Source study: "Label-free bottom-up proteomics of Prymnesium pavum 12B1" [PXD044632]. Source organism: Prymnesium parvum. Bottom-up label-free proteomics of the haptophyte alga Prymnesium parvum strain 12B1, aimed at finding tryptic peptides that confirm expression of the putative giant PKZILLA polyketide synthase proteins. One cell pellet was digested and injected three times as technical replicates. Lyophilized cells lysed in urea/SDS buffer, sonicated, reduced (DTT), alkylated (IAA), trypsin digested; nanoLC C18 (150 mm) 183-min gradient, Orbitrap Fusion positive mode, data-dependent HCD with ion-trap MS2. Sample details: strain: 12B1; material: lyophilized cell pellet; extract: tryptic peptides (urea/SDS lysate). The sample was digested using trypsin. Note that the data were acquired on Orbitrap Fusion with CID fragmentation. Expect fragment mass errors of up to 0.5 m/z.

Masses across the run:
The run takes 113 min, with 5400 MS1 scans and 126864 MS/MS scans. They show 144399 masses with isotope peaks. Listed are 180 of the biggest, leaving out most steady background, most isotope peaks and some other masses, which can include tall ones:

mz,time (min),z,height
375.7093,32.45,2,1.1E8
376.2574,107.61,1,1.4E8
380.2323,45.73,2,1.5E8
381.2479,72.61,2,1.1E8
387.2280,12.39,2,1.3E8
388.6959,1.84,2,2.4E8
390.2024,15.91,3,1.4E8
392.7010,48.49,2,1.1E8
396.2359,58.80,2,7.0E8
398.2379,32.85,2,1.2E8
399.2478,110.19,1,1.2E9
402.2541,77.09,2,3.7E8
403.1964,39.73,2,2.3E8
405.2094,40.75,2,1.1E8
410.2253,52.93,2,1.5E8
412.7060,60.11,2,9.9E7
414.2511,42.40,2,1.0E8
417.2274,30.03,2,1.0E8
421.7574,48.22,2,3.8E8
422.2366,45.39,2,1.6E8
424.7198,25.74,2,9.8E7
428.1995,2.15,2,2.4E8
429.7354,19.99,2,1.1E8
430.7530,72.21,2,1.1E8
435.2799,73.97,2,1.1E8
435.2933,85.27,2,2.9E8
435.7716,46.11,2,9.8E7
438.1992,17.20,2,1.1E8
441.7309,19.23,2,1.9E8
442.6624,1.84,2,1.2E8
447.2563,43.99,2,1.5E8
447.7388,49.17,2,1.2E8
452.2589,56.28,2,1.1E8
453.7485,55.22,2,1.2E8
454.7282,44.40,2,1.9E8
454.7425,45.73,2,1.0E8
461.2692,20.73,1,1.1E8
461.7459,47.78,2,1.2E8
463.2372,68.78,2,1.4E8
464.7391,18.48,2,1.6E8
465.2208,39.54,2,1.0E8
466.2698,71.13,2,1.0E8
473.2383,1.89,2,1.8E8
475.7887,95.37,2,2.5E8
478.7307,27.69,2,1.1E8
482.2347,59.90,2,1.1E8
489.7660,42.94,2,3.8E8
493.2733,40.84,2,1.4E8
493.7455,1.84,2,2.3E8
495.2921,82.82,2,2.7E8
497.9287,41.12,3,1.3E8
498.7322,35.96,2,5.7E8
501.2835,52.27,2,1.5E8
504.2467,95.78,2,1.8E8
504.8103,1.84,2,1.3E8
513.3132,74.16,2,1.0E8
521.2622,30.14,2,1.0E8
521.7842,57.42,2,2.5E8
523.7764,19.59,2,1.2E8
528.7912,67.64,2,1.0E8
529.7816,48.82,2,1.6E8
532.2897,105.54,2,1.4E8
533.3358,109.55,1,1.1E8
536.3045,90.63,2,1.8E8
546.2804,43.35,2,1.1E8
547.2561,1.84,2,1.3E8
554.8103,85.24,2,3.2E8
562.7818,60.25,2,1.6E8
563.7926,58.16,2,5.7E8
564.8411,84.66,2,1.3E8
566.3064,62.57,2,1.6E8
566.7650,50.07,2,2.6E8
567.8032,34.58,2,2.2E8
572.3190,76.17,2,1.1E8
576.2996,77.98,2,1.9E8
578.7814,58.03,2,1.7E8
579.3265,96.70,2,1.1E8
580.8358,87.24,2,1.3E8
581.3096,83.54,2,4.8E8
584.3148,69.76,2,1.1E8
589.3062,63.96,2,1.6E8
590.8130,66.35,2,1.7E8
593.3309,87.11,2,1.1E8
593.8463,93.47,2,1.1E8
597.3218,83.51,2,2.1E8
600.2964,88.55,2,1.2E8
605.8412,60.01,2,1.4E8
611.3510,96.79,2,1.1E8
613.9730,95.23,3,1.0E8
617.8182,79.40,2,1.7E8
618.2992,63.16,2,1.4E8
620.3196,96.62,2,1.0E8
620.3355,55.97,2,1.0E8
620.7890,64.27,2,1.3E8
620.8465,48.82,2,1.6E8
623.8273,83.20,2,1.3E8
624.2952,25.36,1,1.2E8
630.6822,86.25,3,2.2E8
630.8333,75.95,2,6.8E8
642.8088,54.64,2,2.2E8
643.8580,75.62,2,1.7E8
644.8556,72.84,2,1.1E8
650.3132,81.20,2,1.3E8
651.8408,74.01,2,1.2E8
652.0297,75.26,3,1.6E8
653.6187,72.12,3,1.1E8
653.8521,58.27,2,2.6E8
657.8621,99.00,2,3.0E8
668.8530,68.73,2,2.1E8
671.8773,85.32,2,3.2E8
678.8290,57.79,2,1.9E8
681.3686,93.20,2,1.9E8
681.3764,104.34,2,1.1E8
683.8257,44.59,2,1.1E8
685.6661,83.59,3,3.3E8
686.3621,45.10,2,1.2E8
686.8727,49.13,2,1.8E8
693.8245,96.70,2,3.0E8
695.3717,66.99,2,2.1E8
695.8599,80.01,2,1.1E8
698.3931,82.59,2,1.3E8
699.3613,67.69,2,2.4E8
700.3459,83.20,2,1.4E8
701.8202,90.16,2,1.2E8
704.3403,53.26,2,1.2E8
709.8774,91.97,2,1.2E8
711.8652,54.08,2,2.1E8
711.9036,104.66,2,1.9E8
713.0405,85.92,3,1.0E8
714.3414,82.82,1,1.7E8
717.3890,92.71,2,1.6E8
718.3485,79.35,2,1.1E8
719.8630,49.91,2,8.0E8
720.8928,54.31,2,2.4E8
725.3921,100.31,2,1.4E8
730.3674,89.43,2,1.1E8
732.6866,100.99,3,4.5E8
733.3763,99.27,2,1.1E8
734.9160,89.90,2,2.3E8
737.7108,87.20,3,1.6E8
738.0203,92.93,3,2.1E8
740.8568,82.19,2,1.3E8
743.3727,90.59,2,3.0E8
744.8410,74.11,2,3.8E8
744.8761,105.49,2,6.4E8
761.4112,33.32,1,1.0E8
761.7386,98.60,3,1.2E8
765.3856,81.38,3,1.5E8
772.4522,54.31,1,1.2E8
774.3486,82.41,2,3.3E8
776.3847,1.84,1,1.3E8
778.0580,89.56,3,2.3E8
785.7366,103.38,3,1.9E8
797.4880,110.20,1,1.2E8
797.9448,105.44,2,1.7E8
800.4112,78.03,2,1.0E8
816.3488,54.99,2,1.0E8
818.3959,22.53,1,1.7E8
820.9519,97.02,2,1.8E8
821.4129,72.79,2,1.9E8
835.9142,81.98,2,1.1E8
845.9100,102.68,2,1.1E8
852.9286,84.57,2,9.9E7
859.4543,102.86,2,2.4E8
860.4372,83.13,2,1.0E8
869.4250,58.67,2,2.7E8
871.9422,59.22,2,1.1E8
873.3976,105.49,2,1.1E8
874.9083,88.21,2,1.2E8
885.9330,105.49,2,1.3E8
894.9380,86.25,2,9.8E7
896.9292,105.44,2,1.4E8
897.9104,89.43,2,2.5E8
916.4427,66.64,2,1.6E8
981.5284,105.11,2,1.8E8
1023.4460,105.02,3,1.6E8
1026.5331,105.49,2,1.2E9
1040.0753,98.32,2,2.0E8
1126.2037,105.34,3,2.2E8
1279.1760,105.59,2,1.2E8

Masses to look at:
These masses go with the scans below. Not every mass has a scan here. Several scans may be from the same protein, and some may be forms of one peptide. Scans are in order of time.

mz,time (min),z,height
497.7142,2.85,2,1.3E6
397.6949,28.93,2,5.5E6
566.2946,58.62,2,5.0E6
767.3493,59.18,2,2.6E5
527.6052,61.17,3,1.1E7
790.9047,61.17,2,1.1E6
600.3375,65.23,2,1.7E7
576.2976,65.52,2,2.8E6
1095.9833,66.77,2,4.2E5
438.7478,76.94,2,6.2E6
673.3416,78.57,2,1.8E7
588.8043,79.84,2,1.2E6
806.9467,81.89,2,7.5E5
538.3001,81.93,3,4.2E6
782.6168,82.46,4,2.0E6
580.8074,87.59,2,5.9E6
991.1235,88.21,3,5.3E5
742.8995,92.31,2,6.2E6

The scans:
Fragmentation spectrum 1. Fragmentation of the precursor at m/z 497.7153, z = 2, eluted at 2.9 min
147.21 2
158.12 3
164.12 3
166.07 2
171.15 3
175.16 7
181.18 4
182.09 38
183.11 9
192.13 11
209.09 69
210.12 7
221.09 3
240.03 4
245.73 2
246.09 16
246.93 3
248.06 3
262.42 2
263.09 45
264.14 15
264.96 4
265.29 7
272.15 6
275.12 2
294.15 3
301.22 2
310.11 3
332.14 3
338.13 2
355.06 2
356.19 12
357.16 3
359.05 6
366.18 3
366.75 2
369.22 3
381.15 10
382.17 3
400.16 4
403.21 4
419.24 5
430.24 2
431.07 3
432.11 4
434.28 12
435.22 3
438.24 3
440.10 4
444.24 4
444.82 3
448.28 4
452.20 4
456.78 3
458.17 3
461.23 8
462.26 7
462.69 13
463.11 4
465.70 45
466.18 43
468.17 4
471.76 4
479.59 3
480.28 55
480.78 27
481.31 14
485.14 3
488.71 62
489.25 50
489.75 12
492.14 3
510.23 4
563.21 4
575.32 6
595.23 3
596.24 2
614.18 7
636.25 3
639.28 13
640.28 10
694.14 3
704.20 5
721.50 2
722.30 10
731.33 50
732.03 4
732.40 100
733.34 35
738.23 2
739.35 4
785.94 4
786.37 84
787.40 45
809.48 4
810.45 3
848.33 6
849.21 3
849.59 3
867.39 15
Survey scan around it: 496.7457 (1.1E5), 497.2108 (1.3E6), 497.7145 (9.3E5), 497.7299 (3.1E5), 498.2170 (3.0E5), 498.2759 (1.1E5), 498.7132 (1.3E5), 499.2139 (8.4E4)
What it could be:
  AHFEESM[Oxidation]K, 99%
Peak annotations: y1 at 147.21; a2 at 181.18; b2-NH3 at 192.13; b2 at 209.09; y2 at 294.15; b3-H2O at 338.13; b3 at 356.19; b3 13C at 357.16; y3 at 381.15; y3 13C at 382.17; y7++ at 462.69; b4 at 485.14; p-H2O++ at 488.71; y4 at 510.23; b5 at 614.18; y5 at 639.28; y6 at 786.37; y6 13C at 787.40; b7 at 848.33; b7 13C at 849.21

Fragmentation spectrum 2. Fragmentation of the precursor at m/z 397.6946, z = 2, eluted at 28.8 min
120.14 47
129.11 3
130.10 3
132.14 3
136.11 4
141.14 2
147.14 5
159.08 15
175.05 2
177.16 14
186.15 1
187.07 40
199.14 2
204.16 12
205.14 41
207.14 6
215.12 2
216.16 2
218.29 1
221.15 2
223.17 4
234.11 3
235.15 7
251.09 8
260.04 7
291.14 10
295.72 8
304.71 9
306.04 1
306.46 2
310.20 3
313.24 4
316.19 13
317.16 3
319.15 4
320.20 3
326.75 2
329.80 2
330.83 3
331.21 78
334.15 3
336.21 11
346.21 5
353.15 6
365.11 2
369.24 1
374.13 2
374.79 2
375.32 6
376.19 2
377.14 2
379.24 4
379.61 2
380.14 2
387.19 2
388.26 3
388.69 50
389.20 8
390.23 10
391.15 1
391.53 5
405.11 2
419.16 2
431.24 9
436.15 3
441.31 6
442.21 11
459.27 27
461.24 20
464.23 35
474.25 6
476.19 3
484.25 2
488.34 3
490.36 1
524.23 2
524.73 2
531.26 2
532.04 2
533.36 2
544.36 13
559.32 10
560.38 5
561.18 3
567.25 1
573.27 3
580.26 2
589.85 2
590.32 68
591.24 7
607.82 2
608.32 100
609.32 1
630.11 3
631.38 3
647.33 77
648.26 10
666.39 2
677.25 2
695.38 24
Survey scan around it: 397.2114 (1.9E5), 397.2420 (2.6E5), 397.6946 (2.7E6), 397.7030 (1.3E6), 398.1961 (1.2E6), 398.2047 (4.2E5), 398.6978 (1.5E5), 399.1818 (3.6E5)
What it could be:
  FGMQPSK, 99%
Peak annotations: y1-H2O at 129.11; y1-NH3 at 130.10; y1 at 147.14; a2 at 177.16; b2-H2O at 187.07; b2 at 205.14; y2 at 234.11; y5++ at 295.72; y3-H2O at 313.24; y3 at 331.21; b3 at 336.21; p-H2O++ at 388.69; y4-H2O at 441.31; y4-NH3 at 442.21; y4 at 459.27; b4 at 464.23; y5-NH3 at 573.27; y5 at 590.32; y5 13C at 591.24; y6 at 647.33

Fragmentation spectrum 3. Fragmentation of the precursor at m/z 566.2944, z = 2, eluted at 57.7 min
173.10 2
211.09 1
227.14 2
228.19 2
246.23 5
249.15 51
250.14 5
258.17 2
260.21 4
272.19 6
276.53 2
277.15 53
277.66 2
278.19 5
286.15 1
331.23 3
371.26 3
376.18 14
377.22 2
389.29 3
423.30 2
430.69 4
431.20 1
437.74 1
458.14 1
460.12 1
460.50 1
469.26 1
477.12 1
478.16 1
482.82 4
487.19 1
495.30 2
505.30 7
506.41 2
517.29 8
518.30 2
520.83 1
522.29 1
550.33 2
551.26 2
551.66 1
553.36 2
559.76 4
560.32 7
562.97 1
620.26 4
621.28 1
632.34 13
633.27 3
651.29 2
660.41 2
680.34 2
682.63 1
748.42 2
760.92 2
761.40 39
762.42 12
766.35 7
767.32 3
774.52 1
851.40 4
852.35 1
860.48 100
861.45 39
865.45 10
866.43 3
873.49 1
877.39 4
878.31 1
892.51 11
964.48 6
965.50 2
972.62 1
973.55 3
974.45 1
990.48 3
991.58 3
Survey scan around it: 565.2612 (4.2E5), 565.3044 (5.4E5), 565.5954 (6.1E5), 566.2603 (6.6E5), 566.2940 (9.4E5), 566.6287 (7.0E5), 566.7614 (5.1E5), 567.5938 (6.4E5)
What it could be: no confident match

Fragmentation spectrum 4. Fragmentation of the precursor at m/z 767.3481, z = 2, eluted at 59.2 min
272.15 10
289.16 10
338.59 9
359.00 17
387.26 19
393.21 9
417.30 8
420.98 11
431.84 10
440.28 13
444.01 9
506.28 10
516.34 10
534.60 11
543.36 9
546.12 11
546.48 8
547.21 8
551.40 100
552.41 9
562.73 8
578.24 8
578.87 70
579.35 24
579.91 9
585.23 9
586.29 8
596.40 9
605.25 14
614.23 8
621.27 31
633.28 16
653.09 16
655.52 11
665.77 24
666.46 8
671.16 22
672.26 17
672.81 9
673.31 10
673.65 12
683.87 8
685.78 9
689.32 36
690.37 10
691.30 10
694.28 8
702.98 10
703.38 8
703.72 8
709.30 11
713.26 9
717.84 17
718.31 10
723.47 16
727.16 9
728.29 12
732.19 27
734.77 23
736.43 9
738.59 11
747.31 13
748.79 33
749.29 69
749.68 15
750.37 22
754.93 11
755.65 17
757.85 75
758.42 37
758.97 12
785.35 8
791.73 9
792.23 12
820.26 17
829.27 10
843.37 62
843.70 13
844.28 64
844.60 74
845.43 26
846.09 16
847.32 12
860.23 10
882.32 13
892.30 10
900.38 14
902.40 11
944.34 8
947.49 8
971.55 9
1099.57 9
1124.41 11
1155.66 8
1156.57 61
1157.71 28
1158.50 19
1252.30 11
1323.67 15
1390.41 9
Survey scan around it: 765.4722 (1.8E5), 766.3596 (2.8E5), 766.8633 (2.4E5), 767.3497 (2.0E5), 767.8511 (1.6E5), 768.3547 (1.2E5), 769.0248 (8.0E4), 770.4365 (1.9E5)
What it could be:
  YEM[Oxidation]FSQTLQQSR, 60%
Peak annotations: b3 at 440.28; y10++ at 621.27; p-H2O++ at 757.85; b6-NH3 at 785.35; y8 at 947.49

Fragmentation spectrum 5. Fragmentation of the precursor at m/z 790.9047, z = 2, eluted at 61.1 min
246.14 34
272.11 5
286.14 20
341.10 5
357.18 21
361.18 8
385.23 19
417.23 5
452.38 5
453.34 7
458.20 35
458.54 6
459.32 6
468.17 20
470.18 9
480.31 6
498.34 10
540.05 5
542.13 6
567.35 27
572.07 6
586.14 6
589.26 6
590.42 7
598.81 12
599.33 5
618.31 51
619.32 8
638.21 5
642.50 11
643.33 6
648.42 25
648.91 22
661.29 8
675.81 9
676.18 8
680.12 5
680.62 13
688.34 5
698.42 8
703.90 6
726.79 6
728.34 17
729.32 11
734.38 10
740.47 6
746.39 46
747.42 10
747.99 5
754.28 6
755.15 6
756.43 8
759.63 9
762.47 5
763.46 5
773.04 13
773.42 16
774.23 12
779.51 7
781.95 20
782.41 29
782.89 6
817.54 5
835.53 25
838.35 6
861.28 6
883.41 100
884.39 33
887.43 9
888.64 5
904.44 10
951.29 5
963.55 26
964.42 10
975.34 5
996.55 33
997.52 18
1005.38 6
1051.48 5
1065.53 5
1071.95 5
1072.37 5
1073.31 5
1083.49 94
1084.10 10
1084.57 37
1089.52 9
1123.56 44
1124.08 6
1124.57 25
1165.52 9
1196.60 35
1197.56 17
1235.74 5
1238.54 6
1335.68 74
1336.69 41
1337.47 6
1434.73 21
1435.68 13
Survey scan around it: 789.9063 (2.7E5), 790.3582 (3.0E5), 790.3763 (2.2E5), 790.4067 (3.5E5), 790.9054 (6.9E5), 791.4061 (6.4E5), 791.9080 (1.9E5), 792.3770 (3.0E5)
What it could be:
  LGDVISIHQC[Carbamidomethyl]PDVK, 99%
Peak annotations: y2 at 246.14; b3 at 286.14; a4 at 357.18; y3 at 361.18; b4 at 385.23; y4 at 458.20; b5-H2O at 480.31; b5 at 498.34; b6-H2O at 567.35; y10++ at 598.81; y5 at 618.31; y5 13C at 619.32; y11++ at 648.42; b7 at 698.42; y6-H2O at 728.34; y13++ at 734.38; y6 at 746.39; y6 13C at 747.42; p-H2O++ at 781.95; b8-H2O at 817.54; b8 at 835.53; y7 at 883.41; y7 13C at 884.39; b9 at 963.55; b9 13C at 964.42; y8 at 996.55; y8 13C at 997.52; y9-H2O at 1065.53; y9 at 1083.49; b10 at 1123.56; y10 at 1196.60; y10 13C at 1197.56; b12 at 1335.68; b12 13C at 1336.69; b13 at 1434.73; b13 13C at 1435.68

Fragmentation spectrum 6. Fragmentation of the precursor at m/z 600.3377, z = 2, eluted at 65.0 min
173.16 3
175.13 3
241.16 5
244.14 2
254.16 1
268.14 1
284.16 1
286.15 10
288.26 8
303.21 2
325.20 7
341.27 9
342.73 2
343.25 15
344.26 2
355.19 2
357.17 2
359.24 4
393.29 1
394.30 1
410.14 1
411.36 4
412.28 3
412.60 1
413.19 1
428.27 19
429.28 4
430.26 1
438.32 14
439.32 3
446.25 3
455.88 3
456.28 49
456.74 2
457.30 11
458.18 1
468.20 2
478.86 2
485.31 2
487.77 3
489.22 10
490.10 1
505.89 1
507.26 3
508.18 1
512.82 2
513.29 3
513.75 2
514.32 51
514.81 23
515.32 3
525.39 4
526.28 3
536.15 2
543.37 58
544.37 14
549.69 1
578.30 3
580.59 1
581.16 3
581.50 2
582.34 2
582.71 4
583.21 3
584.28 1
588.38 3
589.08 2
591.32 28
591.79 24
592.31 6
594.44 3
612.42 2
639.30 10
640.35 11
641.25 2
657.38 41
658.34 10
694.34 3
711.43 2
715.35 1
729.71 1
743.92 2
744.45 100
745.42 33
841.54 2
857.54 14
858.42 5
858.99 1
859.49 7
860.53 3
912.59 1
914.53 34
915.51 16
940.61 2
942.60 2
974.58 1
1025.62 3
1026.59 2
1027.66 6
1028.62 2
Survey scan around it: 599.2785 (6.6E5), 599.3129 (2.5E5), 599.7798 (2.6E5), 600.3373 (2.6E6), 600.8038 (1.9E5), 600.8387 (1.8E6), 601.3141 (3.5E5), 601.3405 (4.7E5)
What it could be:
  TALGISNPSALR, 99%
Peak annotations: b2 at 173.16; y1 at 175.13; b3 at 286.15; y2 at 288.26; b4-H2O at 325.20; y3-H2O at 341.27; b4 at 343.25; y3 at 359.24; y4-H2O or a5 at 428.27; b5-H2O at 438.32; y4 at 446.25; b5 at 456.28; y10++ at 514.32; y5 or b6 at 543.37; p-H2O++ at 591.32; b7-H2O at 639.30; b7-NH3 or y6-NH3 at 640.35; y6 at 657.38; y6 13C at 658.34; y7 at 744.45; y7 13C at 745.42; y8 at 857.54; y8 13C at 858.42; y9 at 914.53; y9 13C at 915.51; b11 at 1025.62; b11 13C at 1026.59; y10 at 1027.66; y10 13C at 1028.62

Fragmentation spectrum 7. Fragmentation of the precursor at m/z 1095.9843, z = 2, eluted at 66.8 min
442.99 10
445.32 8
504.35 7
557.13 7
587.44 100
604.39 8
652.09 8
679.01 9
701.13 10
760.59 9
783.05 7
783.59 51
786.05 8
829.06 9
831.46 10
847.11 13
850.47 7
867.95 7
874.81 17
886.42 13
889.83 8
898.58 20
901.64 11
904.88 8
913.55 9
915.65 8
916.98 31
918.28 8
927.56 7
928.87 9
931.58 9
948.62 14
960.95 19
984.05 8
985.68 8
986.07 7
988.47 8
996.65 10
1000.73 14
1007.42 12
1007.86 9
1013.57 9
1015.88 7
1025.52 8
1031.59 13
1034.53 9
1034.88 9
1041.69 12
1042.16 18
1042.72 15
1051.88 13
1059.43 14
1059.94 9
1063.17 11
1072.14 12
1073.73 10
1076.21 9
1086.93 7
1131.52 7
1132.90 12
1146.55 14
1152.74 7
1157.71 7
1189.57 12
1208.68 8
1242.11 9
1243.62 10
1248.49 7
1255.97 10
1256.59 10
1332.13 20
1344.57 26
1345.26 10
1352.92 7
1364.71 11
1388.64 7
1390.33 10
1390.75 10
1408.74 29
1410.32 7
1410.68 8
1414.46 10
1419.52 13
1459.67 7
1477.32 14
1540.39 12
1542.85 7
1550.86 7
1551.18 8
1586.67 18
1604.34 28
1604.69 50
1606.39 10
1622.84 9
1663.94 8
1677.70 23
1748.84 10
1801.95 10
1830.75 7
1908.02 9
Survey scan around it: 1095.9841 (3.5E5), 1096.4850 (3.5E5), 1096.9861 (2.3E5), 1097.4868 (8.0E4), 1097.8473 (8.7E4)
What it could be:
  AAAGGDAAM[Oxidation]DTDETDPVPEITK, 99%
Peak annotations: y5 at 587.44; y7 at 783.59; y8 at 898.58; b11 at 948.62; y18++ at 960.95; p-H2O++ at 1086.93; y11 at 1243.62; y12 at 1344.57; b15 at 1408.74; y13 at 1459.67; b17-H2O at 1586.67; b17 at 1604.69; y15 at 1677.70; y16 at 1748.84; b19 at 1830.75

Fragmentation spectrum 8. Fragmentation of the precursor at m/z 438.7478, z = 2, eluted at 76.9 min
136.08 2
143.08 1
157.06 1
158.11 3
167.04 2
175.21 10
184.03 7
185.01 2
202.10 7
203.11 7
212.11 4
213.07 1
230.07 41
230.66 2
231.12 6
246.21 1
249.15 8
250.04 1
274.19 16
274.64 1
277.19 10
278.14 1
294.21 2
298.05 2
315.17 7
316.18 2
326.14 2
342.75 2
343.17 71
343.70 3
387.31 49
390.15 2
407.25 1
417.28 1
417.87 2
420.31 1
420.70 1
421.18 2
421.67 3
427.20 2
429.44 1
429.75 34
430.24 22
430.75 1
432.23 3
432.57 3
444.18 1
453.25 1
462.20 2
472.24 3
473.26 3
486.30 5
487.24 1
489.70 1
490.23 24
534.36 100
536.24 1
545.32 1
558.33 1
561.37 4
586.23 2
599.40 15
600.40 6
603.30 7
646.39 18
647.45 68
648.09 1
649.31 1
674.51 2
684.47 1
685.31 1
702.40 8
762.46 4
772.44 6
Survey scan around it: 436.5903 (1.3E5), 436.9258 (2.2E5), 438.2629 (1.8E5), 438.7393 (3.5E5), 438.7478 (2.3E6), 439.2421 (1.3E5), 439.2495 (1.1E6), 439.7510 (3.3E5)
What it could be:
  NDLFLVR, 99%
Peak annotations: y1-NH3 at 158.11; y1 at 175.21; a2 at 202.10; b2-H2O at 212.11; b2 at 230.07; y2 at 274.19; a3 at 315.17; b3 at 343.17; y3 at 387.31; p-H2O++ at 429.75; b4-H2O at 472.24; b4-NH3 at 473.26; b4 at 490.23; y4 at 534.36; b5 at 603.30; y5 at 647.45; b6 at 702.40; y6 at 762.46

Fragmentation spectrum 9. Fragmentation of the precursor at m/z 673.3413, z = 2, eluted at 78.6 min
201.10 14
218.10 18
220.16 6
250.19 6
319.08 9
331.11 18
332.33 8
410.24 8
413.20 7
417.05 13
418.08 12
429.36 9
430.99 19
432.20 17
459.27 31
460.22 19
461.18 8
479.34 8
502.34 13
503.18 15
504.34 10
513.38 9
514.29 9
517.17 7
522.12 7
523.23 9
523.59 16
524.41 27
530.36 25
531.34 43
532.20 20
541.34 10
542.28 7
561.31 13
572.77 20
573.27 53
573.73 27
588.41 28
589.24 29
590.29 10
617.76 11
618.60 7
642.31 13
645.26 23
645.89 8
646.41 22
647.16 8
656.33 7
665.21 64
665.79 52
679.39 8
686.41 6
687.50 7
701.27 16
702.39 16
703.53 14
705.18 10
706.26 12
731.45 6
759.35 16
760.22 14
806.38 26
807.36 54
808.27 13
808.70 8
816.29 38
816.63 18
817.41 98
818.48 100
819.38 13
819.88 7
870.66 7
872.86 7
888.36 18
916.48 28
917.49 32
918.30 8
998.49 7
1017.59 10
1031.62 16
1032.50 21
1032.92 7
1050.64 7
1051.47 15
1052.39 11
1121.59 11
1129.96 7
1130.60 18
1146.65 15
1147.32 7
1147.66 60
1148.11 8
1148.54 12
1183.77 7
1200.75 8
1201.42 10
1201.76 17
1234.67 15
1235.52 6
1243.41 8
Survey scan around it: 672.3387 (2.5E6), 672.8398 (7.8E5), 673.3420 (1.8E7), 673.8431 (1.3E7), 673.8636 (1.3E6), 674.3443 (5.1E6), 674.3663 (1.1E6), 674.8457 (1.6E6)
What it could be:
  LSDDVDLEQIAK, 99%
Peak annotations: b2 at 201.10; y2 at 218.10; y3 at 331.11; b4-H2O at 413.20; b4 at 430.99; y4 at 459.27; b5 at 530.36; y10++ at 573.27; y5 at 588.41; b6 at 645.26; p-NH3++ at 665.21; y6 at 701.27; y7 at 816.29; b9-NH3 at 998.49

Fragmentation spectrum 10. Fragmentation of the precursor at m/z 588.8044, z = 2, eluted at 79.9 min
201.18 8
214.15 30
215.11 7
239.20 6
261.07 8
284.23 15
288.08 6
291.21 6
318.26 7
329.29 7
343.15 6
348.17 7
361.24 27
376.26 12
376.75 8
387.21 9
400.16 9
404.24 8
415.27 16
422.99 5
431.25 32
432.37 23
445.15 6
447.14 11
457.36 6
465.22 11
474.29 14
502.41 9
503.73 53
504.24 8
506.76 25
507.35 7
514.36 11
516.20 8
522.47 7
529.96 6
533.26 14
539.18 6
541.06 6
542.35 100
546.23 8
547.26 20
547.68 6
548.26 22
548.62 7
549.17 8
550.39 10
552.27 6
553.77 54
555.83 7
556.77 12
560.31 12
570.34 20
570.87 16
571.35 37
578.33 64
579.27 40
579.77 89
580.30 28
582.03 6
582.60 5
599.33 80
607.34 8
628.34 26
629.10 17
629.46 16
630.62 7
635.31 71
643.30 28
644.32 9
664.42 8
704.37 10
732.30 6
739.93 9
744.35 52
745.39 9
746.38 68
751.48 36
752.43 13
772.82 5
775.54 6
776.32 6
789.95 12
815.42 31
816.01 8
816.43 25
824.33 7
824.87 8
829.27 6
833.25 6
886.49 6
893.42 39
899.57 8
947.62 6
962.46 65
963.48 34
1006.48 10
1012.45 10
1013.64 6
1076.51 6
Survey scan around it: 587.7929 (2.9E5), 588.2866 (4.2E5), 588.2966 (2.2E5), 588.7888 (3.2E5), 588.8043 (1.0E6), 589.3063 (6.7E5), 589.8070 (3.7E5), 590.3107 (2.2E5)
What it could be:
  GILM[Oxidation]FGPPGSGK, 99%
Peak annotations: b3 at 284.23; y3 at 291.21; y4 at 348.17; b4 at 431.25; y5 at 445.15; y10++ at 503.73; y6 at 542.35; a5 at 550.39; b5-H2O at 560.31; b5 at 578.33; p-H2O++ at 579.77; y7 at 599.33; a6 at 607.34; b6 at 635.31; a7 at 704.37; b7 at 732.30; y8 at 746.38; b9 at 886.49; y9 at 893.42; y10 at 1006.48; b11-H2O at 1012.45; b11-H2O 13C at 1013.64

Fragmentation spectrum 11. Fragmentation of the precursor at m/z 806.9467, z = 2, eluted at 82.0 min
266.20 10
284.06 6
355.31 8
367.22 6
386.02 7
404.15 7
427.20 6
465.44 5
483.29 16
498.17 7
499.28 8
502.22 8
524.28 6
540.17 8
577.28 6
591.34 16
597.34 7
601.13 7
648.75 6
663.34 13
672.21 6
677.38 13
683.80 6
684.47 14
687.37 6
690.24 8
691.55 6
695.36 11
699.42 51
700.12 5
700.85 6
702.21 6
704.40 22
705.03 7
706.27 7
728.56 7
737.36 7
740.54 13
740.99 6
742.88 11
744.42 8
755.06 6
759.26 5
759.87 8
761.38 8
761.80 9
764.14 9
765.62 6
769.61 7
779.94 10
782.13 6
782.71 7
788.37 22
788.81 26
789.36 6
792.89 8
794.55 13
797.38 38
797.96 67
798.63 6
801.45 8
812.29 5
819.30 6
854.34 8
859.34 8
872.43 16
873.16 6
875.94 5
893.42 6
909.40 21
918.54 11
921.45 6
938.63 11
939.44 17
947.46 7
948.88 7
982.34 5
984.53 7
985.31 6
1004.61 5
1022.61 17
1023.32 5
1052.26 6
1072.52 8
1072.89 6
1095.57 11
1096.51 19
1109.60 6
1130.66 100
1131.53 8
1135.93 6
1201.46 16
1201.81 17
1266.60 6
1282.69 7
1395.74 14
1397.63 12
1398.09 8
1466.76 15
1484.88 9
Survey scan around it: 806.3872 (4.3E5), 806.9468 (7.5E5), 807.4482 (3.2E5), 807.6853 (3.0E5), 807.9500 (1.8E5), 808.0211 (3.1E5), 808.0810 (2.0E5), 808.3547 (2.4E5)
What it could be:
  KSPVAPDVDLPYLAK, 99%
Peak annotations: b5 at 483.29; y5 at 591.34; b7-H2O at 677.38; y6-NH3 at 687.37; b7 at 695.36; y13++ at 699.42; y6 at 704.40; y14++ at 742.88; b8 at 794.55; p-H2O++ at 797.96; y7-H2O at 801.45; y7 at 819.30; b9 at 909.40; y8 at 918.54; b10-H2O at 1004.61; b10 at 1022.61; y10 at 1130.66; y10 13C at 1131.53; y11 at 1201.81; b13 at 1395.74; y13 at 1397.63; b14 at 1466.76; y14 at 1484.88

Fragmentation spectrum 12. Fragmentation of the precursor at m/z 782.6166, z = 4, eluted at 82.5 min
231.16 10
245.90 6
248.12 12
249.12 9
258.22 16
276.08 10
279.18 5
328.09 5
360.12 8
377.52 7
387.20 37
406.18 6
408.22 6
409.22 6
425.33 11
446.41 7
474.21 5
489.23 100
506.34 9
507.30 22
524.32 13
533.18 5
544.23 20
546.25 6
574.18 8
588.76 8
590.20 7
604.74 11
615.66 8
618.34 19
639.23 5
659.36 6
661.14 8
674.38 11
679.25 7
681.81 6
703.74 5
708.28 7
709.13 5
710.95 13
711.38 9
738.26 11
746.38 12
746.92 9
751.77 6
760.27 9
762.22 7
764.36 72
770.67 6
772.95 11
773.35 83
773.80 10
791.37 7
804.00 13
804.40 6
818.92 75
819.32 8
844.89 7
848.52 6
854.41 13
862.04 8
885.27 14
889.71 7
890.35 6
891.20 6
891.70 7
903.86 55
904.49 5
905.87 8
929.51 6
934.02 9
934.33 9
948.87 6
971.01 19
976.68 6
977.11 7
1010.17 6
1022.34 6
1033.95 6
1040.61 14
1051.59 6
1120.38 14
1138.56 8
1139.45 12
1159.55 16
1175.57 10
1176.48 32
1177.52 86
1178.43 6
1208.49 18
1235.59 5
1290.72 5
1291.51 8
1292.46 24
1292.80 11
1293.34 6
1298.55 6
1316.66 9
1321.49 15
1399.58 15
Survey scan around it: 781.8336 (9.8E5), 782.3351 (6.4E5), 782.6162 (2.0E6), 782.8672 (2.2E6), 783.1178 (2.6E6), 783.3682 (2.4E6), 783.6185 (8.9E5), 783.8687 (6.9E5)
What it could be:
  VVETDPDEYC[Carbamidomethyl]IVAPDTVIHC[Carbamidomethyl]EGEPVKR, 99%
Peak annotations: b3 at 328.09; b5 at 544.23; b12++ at 710.95; b7-H2O at 738.26; b13++ at 746.38; y14++ at 818.92; y15++ at 854.41; b8 at 885.27; y16++ at 903.86; y24+++ at 934.33; y18++ at 1040.61; y20-H2O++ at 1177.52; b10 at 1208.49; y22++ at 1292.46; b11 at 1321.49

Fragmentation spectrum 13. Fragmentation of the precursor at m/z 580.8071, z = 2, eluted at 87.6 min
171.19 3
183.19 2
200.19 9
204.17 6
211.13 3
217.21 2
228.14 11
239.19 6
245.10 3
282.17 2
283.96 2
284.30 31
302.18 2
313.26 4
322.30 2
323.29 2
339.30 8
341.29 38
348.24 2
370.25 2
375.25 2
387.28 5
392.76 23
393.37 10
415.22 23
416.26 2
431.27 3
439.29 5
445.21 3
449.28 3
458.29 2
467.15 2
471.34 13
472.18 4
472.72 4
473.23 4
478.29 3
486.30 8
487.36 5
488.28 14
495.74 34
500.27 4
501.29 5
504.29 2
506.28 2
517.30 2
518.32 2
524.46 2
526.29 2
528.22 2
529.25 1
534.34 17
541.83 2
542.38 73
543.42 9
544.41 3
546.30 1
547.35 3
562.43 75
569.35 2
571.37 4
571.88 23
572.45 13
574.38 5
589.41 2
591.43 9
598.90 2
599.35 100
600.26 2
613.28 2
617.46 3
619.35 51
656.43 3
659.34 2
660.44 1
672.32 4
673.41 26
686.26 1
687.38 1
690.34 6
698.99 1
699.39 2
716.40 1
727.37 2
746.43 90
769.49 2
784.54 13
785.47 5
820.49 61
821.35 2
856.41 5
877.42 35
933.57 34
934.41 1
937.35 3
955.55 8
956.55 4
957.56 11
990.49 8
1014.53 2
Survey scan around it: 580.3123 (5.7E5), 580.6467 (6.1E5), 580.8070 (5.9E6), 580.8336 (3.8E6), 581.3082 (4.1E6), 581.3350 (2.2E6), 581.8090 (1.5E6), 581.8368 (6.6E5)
Relative to scan 10, this peptide measures about 15.99 Da lighter. Recurring here: that scan's b3, y5, y6, y7 and y8. Moved by the same mass: scan 10's b4 to 415.22, b5 to 562.43, b6 to 619.35, y9 to 877.42, y10 to 990.49.
What it could be:
  GILMFGPPGSGK, 99%
Peak annotations: b2 at 171.19; y2 at 204.17; b3 at 284.30; a4 at 387.28; b4 at 415.22; b4 13C at 416.26; y9++ at 439.29; y5 at 445.21; y10++ at 495.74; a5 at 534.34; y6 at 542.38; y6 13C at 543.42; b5 at 562.43; p-H2O++ at 571.88; y7 at 599.35; y7 13C at 600.26; b6 at 619.35; y8 at 746.43; y9 at 877.42; b10 at 957.56; y10 at 990.49; b11 at 1014.53

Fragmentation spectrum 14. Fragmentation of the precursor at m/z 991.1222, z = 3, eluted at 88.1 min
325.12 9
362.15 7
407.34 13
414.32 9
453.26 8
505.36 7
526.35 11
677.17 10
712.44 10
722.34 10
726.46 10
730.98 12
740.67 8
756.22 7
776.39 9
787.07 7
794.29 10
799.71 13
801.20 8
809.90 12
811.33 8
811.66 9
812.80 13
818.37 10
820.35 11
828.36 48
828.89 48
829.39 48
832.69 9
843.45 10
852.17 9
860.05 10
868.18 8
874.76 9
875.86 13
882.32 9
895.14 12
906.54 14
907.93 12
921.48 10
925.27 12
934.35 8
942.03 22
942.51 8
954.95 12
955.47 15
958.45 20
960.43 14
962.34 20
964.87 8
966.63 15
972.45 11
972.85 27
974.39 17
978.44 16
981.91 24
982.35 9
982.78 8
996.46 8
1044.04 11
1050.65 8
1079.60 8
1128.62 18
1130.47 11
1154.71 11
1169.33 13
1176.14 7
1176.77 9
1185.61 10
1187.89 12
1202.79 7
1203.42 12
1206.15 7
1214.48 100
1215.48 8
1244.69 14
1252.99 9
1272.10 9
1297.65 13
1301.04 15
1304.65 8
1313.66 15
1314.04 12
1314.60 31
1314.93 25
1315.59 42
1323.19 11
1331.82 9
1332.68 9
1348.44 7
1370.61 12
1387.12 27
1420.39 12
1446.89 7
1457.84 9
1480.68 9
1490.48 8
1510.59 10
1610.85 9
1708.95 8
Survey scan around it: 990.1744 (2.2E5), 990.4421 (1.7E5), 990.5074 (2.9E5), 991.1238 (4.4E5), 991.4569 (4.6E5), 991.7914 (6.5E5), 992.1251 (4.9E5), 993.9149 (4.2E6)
Against scan 12, this peptide measures about 156.09 Da lighter. Shifted by that mass, divided by the ion's charge: scan 12's y14++ to 740.67 (y13++ here), y15++ to 776.39 (y14++ here), y18++ to 962.34 (y17++ here), y22++ to 1214.48 (y21++ here).
What it could be:
  VVETDPDEYC[Carbamidomethyl]IVAPDTVIHC[Carbamidomethyl]EGEPVK, 90%
Peak annotations: b5-H2O at 526.35; y13++ at 740.67; b7 at 756.22; y14++ at 776.39; y7-NH3 at 801.20; y7 at 818.37; y16++ or y23+++ at 882.32; y24+++ at 925.27; y8 at 955.47; y25+++ at 958.45; y17++ at 962.34; y18++ at 1044.04; y21++ at 1214.48; y22++ at 1272.10; b23++ at 1314.93; y24++ at 1387.12; y13 at 1480.68

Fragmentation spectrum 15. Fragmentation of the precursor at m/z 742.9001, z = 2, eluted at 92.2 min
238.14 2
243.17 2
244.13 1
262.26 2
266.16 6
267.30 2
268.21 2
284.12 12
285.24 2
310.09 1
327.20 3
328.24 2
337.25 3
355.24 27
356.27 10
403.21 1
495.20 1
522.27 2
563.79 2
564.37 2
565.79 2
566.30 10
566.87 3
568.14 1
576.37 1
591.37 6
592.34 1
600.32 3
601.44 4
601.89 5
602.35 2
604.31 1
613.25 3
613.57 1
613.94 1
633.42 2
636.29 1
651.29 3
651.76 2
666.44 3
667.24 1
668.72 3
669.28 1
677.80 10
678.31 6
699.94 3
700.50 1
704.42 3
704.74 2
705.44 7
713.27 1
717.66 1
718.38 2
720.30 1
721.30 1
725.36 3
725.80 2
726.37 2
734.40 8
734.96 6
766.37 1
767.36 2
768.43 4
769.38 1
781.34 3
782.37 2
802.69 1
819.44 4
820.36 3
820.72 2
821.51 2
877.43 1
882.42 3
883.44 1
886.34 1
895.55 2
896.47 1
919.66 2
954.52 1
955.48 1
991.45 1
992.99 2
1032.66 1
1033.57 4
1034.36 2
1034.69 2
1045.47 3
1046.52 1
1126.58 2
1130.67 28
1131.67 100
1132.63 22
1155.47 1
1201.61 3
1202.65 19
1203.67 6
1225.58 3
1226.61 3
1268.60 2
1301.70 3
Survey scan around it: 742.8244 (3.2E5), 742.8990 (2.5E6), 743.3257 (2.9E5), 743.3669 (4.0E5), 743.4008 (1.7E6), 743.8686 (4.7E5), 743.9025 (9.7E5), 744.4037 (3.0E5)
Relative to scan 11, the neutral mass is about 128.09 Da lighter. Recurring here: that scan's y5, y6, y7, y10 and y11. Shifted by that mass: scan 11's b5 to 355.24 (b4 here), b8 to 666.44 (b7 here), b9 to 781.34 (b8 here).
What it could be:
  SPVAPDVDLPYLAK, 98%
Peak annotations: b3-H2O at 266.16; b3 at 284.12; a4 at 327.20; b4-H2O at 337.25; b4 at 355.24; y10++ at 566.30; y5 at 591.37; y5 13C at 592.34; y11++ at 601.44; b7 at 666.44; y6 at 704.42; b8 at 781.34; y7 at 819.44; y9 at 1033.57; a11 at 1126.58; y10 at 1130.67; y11 at 1201.61

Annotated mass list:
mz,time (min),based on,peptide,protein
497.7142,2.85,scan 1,AHFEESM[Oxidation]K,Cell division cycle protein 48 (A0AB34ICJ4)
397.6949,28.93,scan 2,FGMQPSK,Cell division cycle protein 48 (A0AB34ICJ4)
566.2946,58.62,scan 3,no label,-
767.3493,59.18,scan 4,YEM[Oxidation]FSQTLQQSR (uncertain),"Cell division cycle protein 48 (A0AB34ICJ4), if the peptide is right"
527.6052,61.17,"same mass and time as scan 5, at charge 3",LGDVISIHQC[Carbamidomethyl]PDVK,Cell division cycle protein 48 (A0AB34ICJ4)
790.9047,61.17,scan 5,LGDVISIHQC[Carbamidomethyl]PDVK,Cell division cycle protein 48 (A0AB34ICJ4)
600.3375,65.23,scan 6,TALGISNPSALR,Cell division cycle protein 48 (A0AB34ICJ4)
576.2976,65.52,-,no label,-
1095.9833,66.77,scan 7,AAAGGDAAM[Oxidation]DTDETDPVPEITK,Cell division cycle protein 48 (A0AB34ICJ4)
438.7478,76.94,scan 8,NDLFLVR,Cell division cycle protein 48 (A0AB34ICJ4)
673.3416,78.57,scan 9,LSDDVDLEQIAK,Cell division cycle protein 48 (A0AB34ICJ4)
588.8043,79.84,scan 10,GILM[Oxidation]FGPPGSGK,Cell division cycle protein 48 (A0AB34ICJ4)
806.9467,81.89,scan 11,KSPVAPDVDLPYLAK,Cell division cycle protein 48 (A0AB34ICJ4)
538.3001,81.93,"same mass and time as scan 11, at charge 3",KSPVAPDVDLPYLAK,Cell division cycle protein 48 (A0AB34ICJ4)
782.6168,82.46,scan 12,VVETDPDEYC[Carbamidomethyl]IVAPDTVIHC[Carbamidomethyl]EGEPVKR,Cell division cycle protein 48 (A0AB34ICJ4)
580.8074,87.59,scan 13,GILMFGPPGSGK,Cell division cycle protein 48 (A0AB34ICJ4)
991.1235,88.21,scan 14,VVETDPDEYC[Carbamidomethyl]IVAPDTVIHC[Carbamidomethyl]EGEPVK,Cell division cycle protein 48 (A0AB34ICJ4)
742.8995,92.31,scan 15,SPVAPDVDLPYLAK,Cell division cycle protein 48 (A0AB34ICJ4)

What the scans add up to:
- Scans 1, 2, 5, 6, 7, 8, 9, 10, 11, 12, 13, 14 and 15: 12 peptides of Cell division cycle protein 48 (AB1Y20_016926, A0AB34ICJ4). These scans cover residues 70-83, 123-129, 139-165, 213-224, 363-374, 427-438, 479-485, 636-650 and 687-716 of its 781 residues. Scan 4 may belong here too.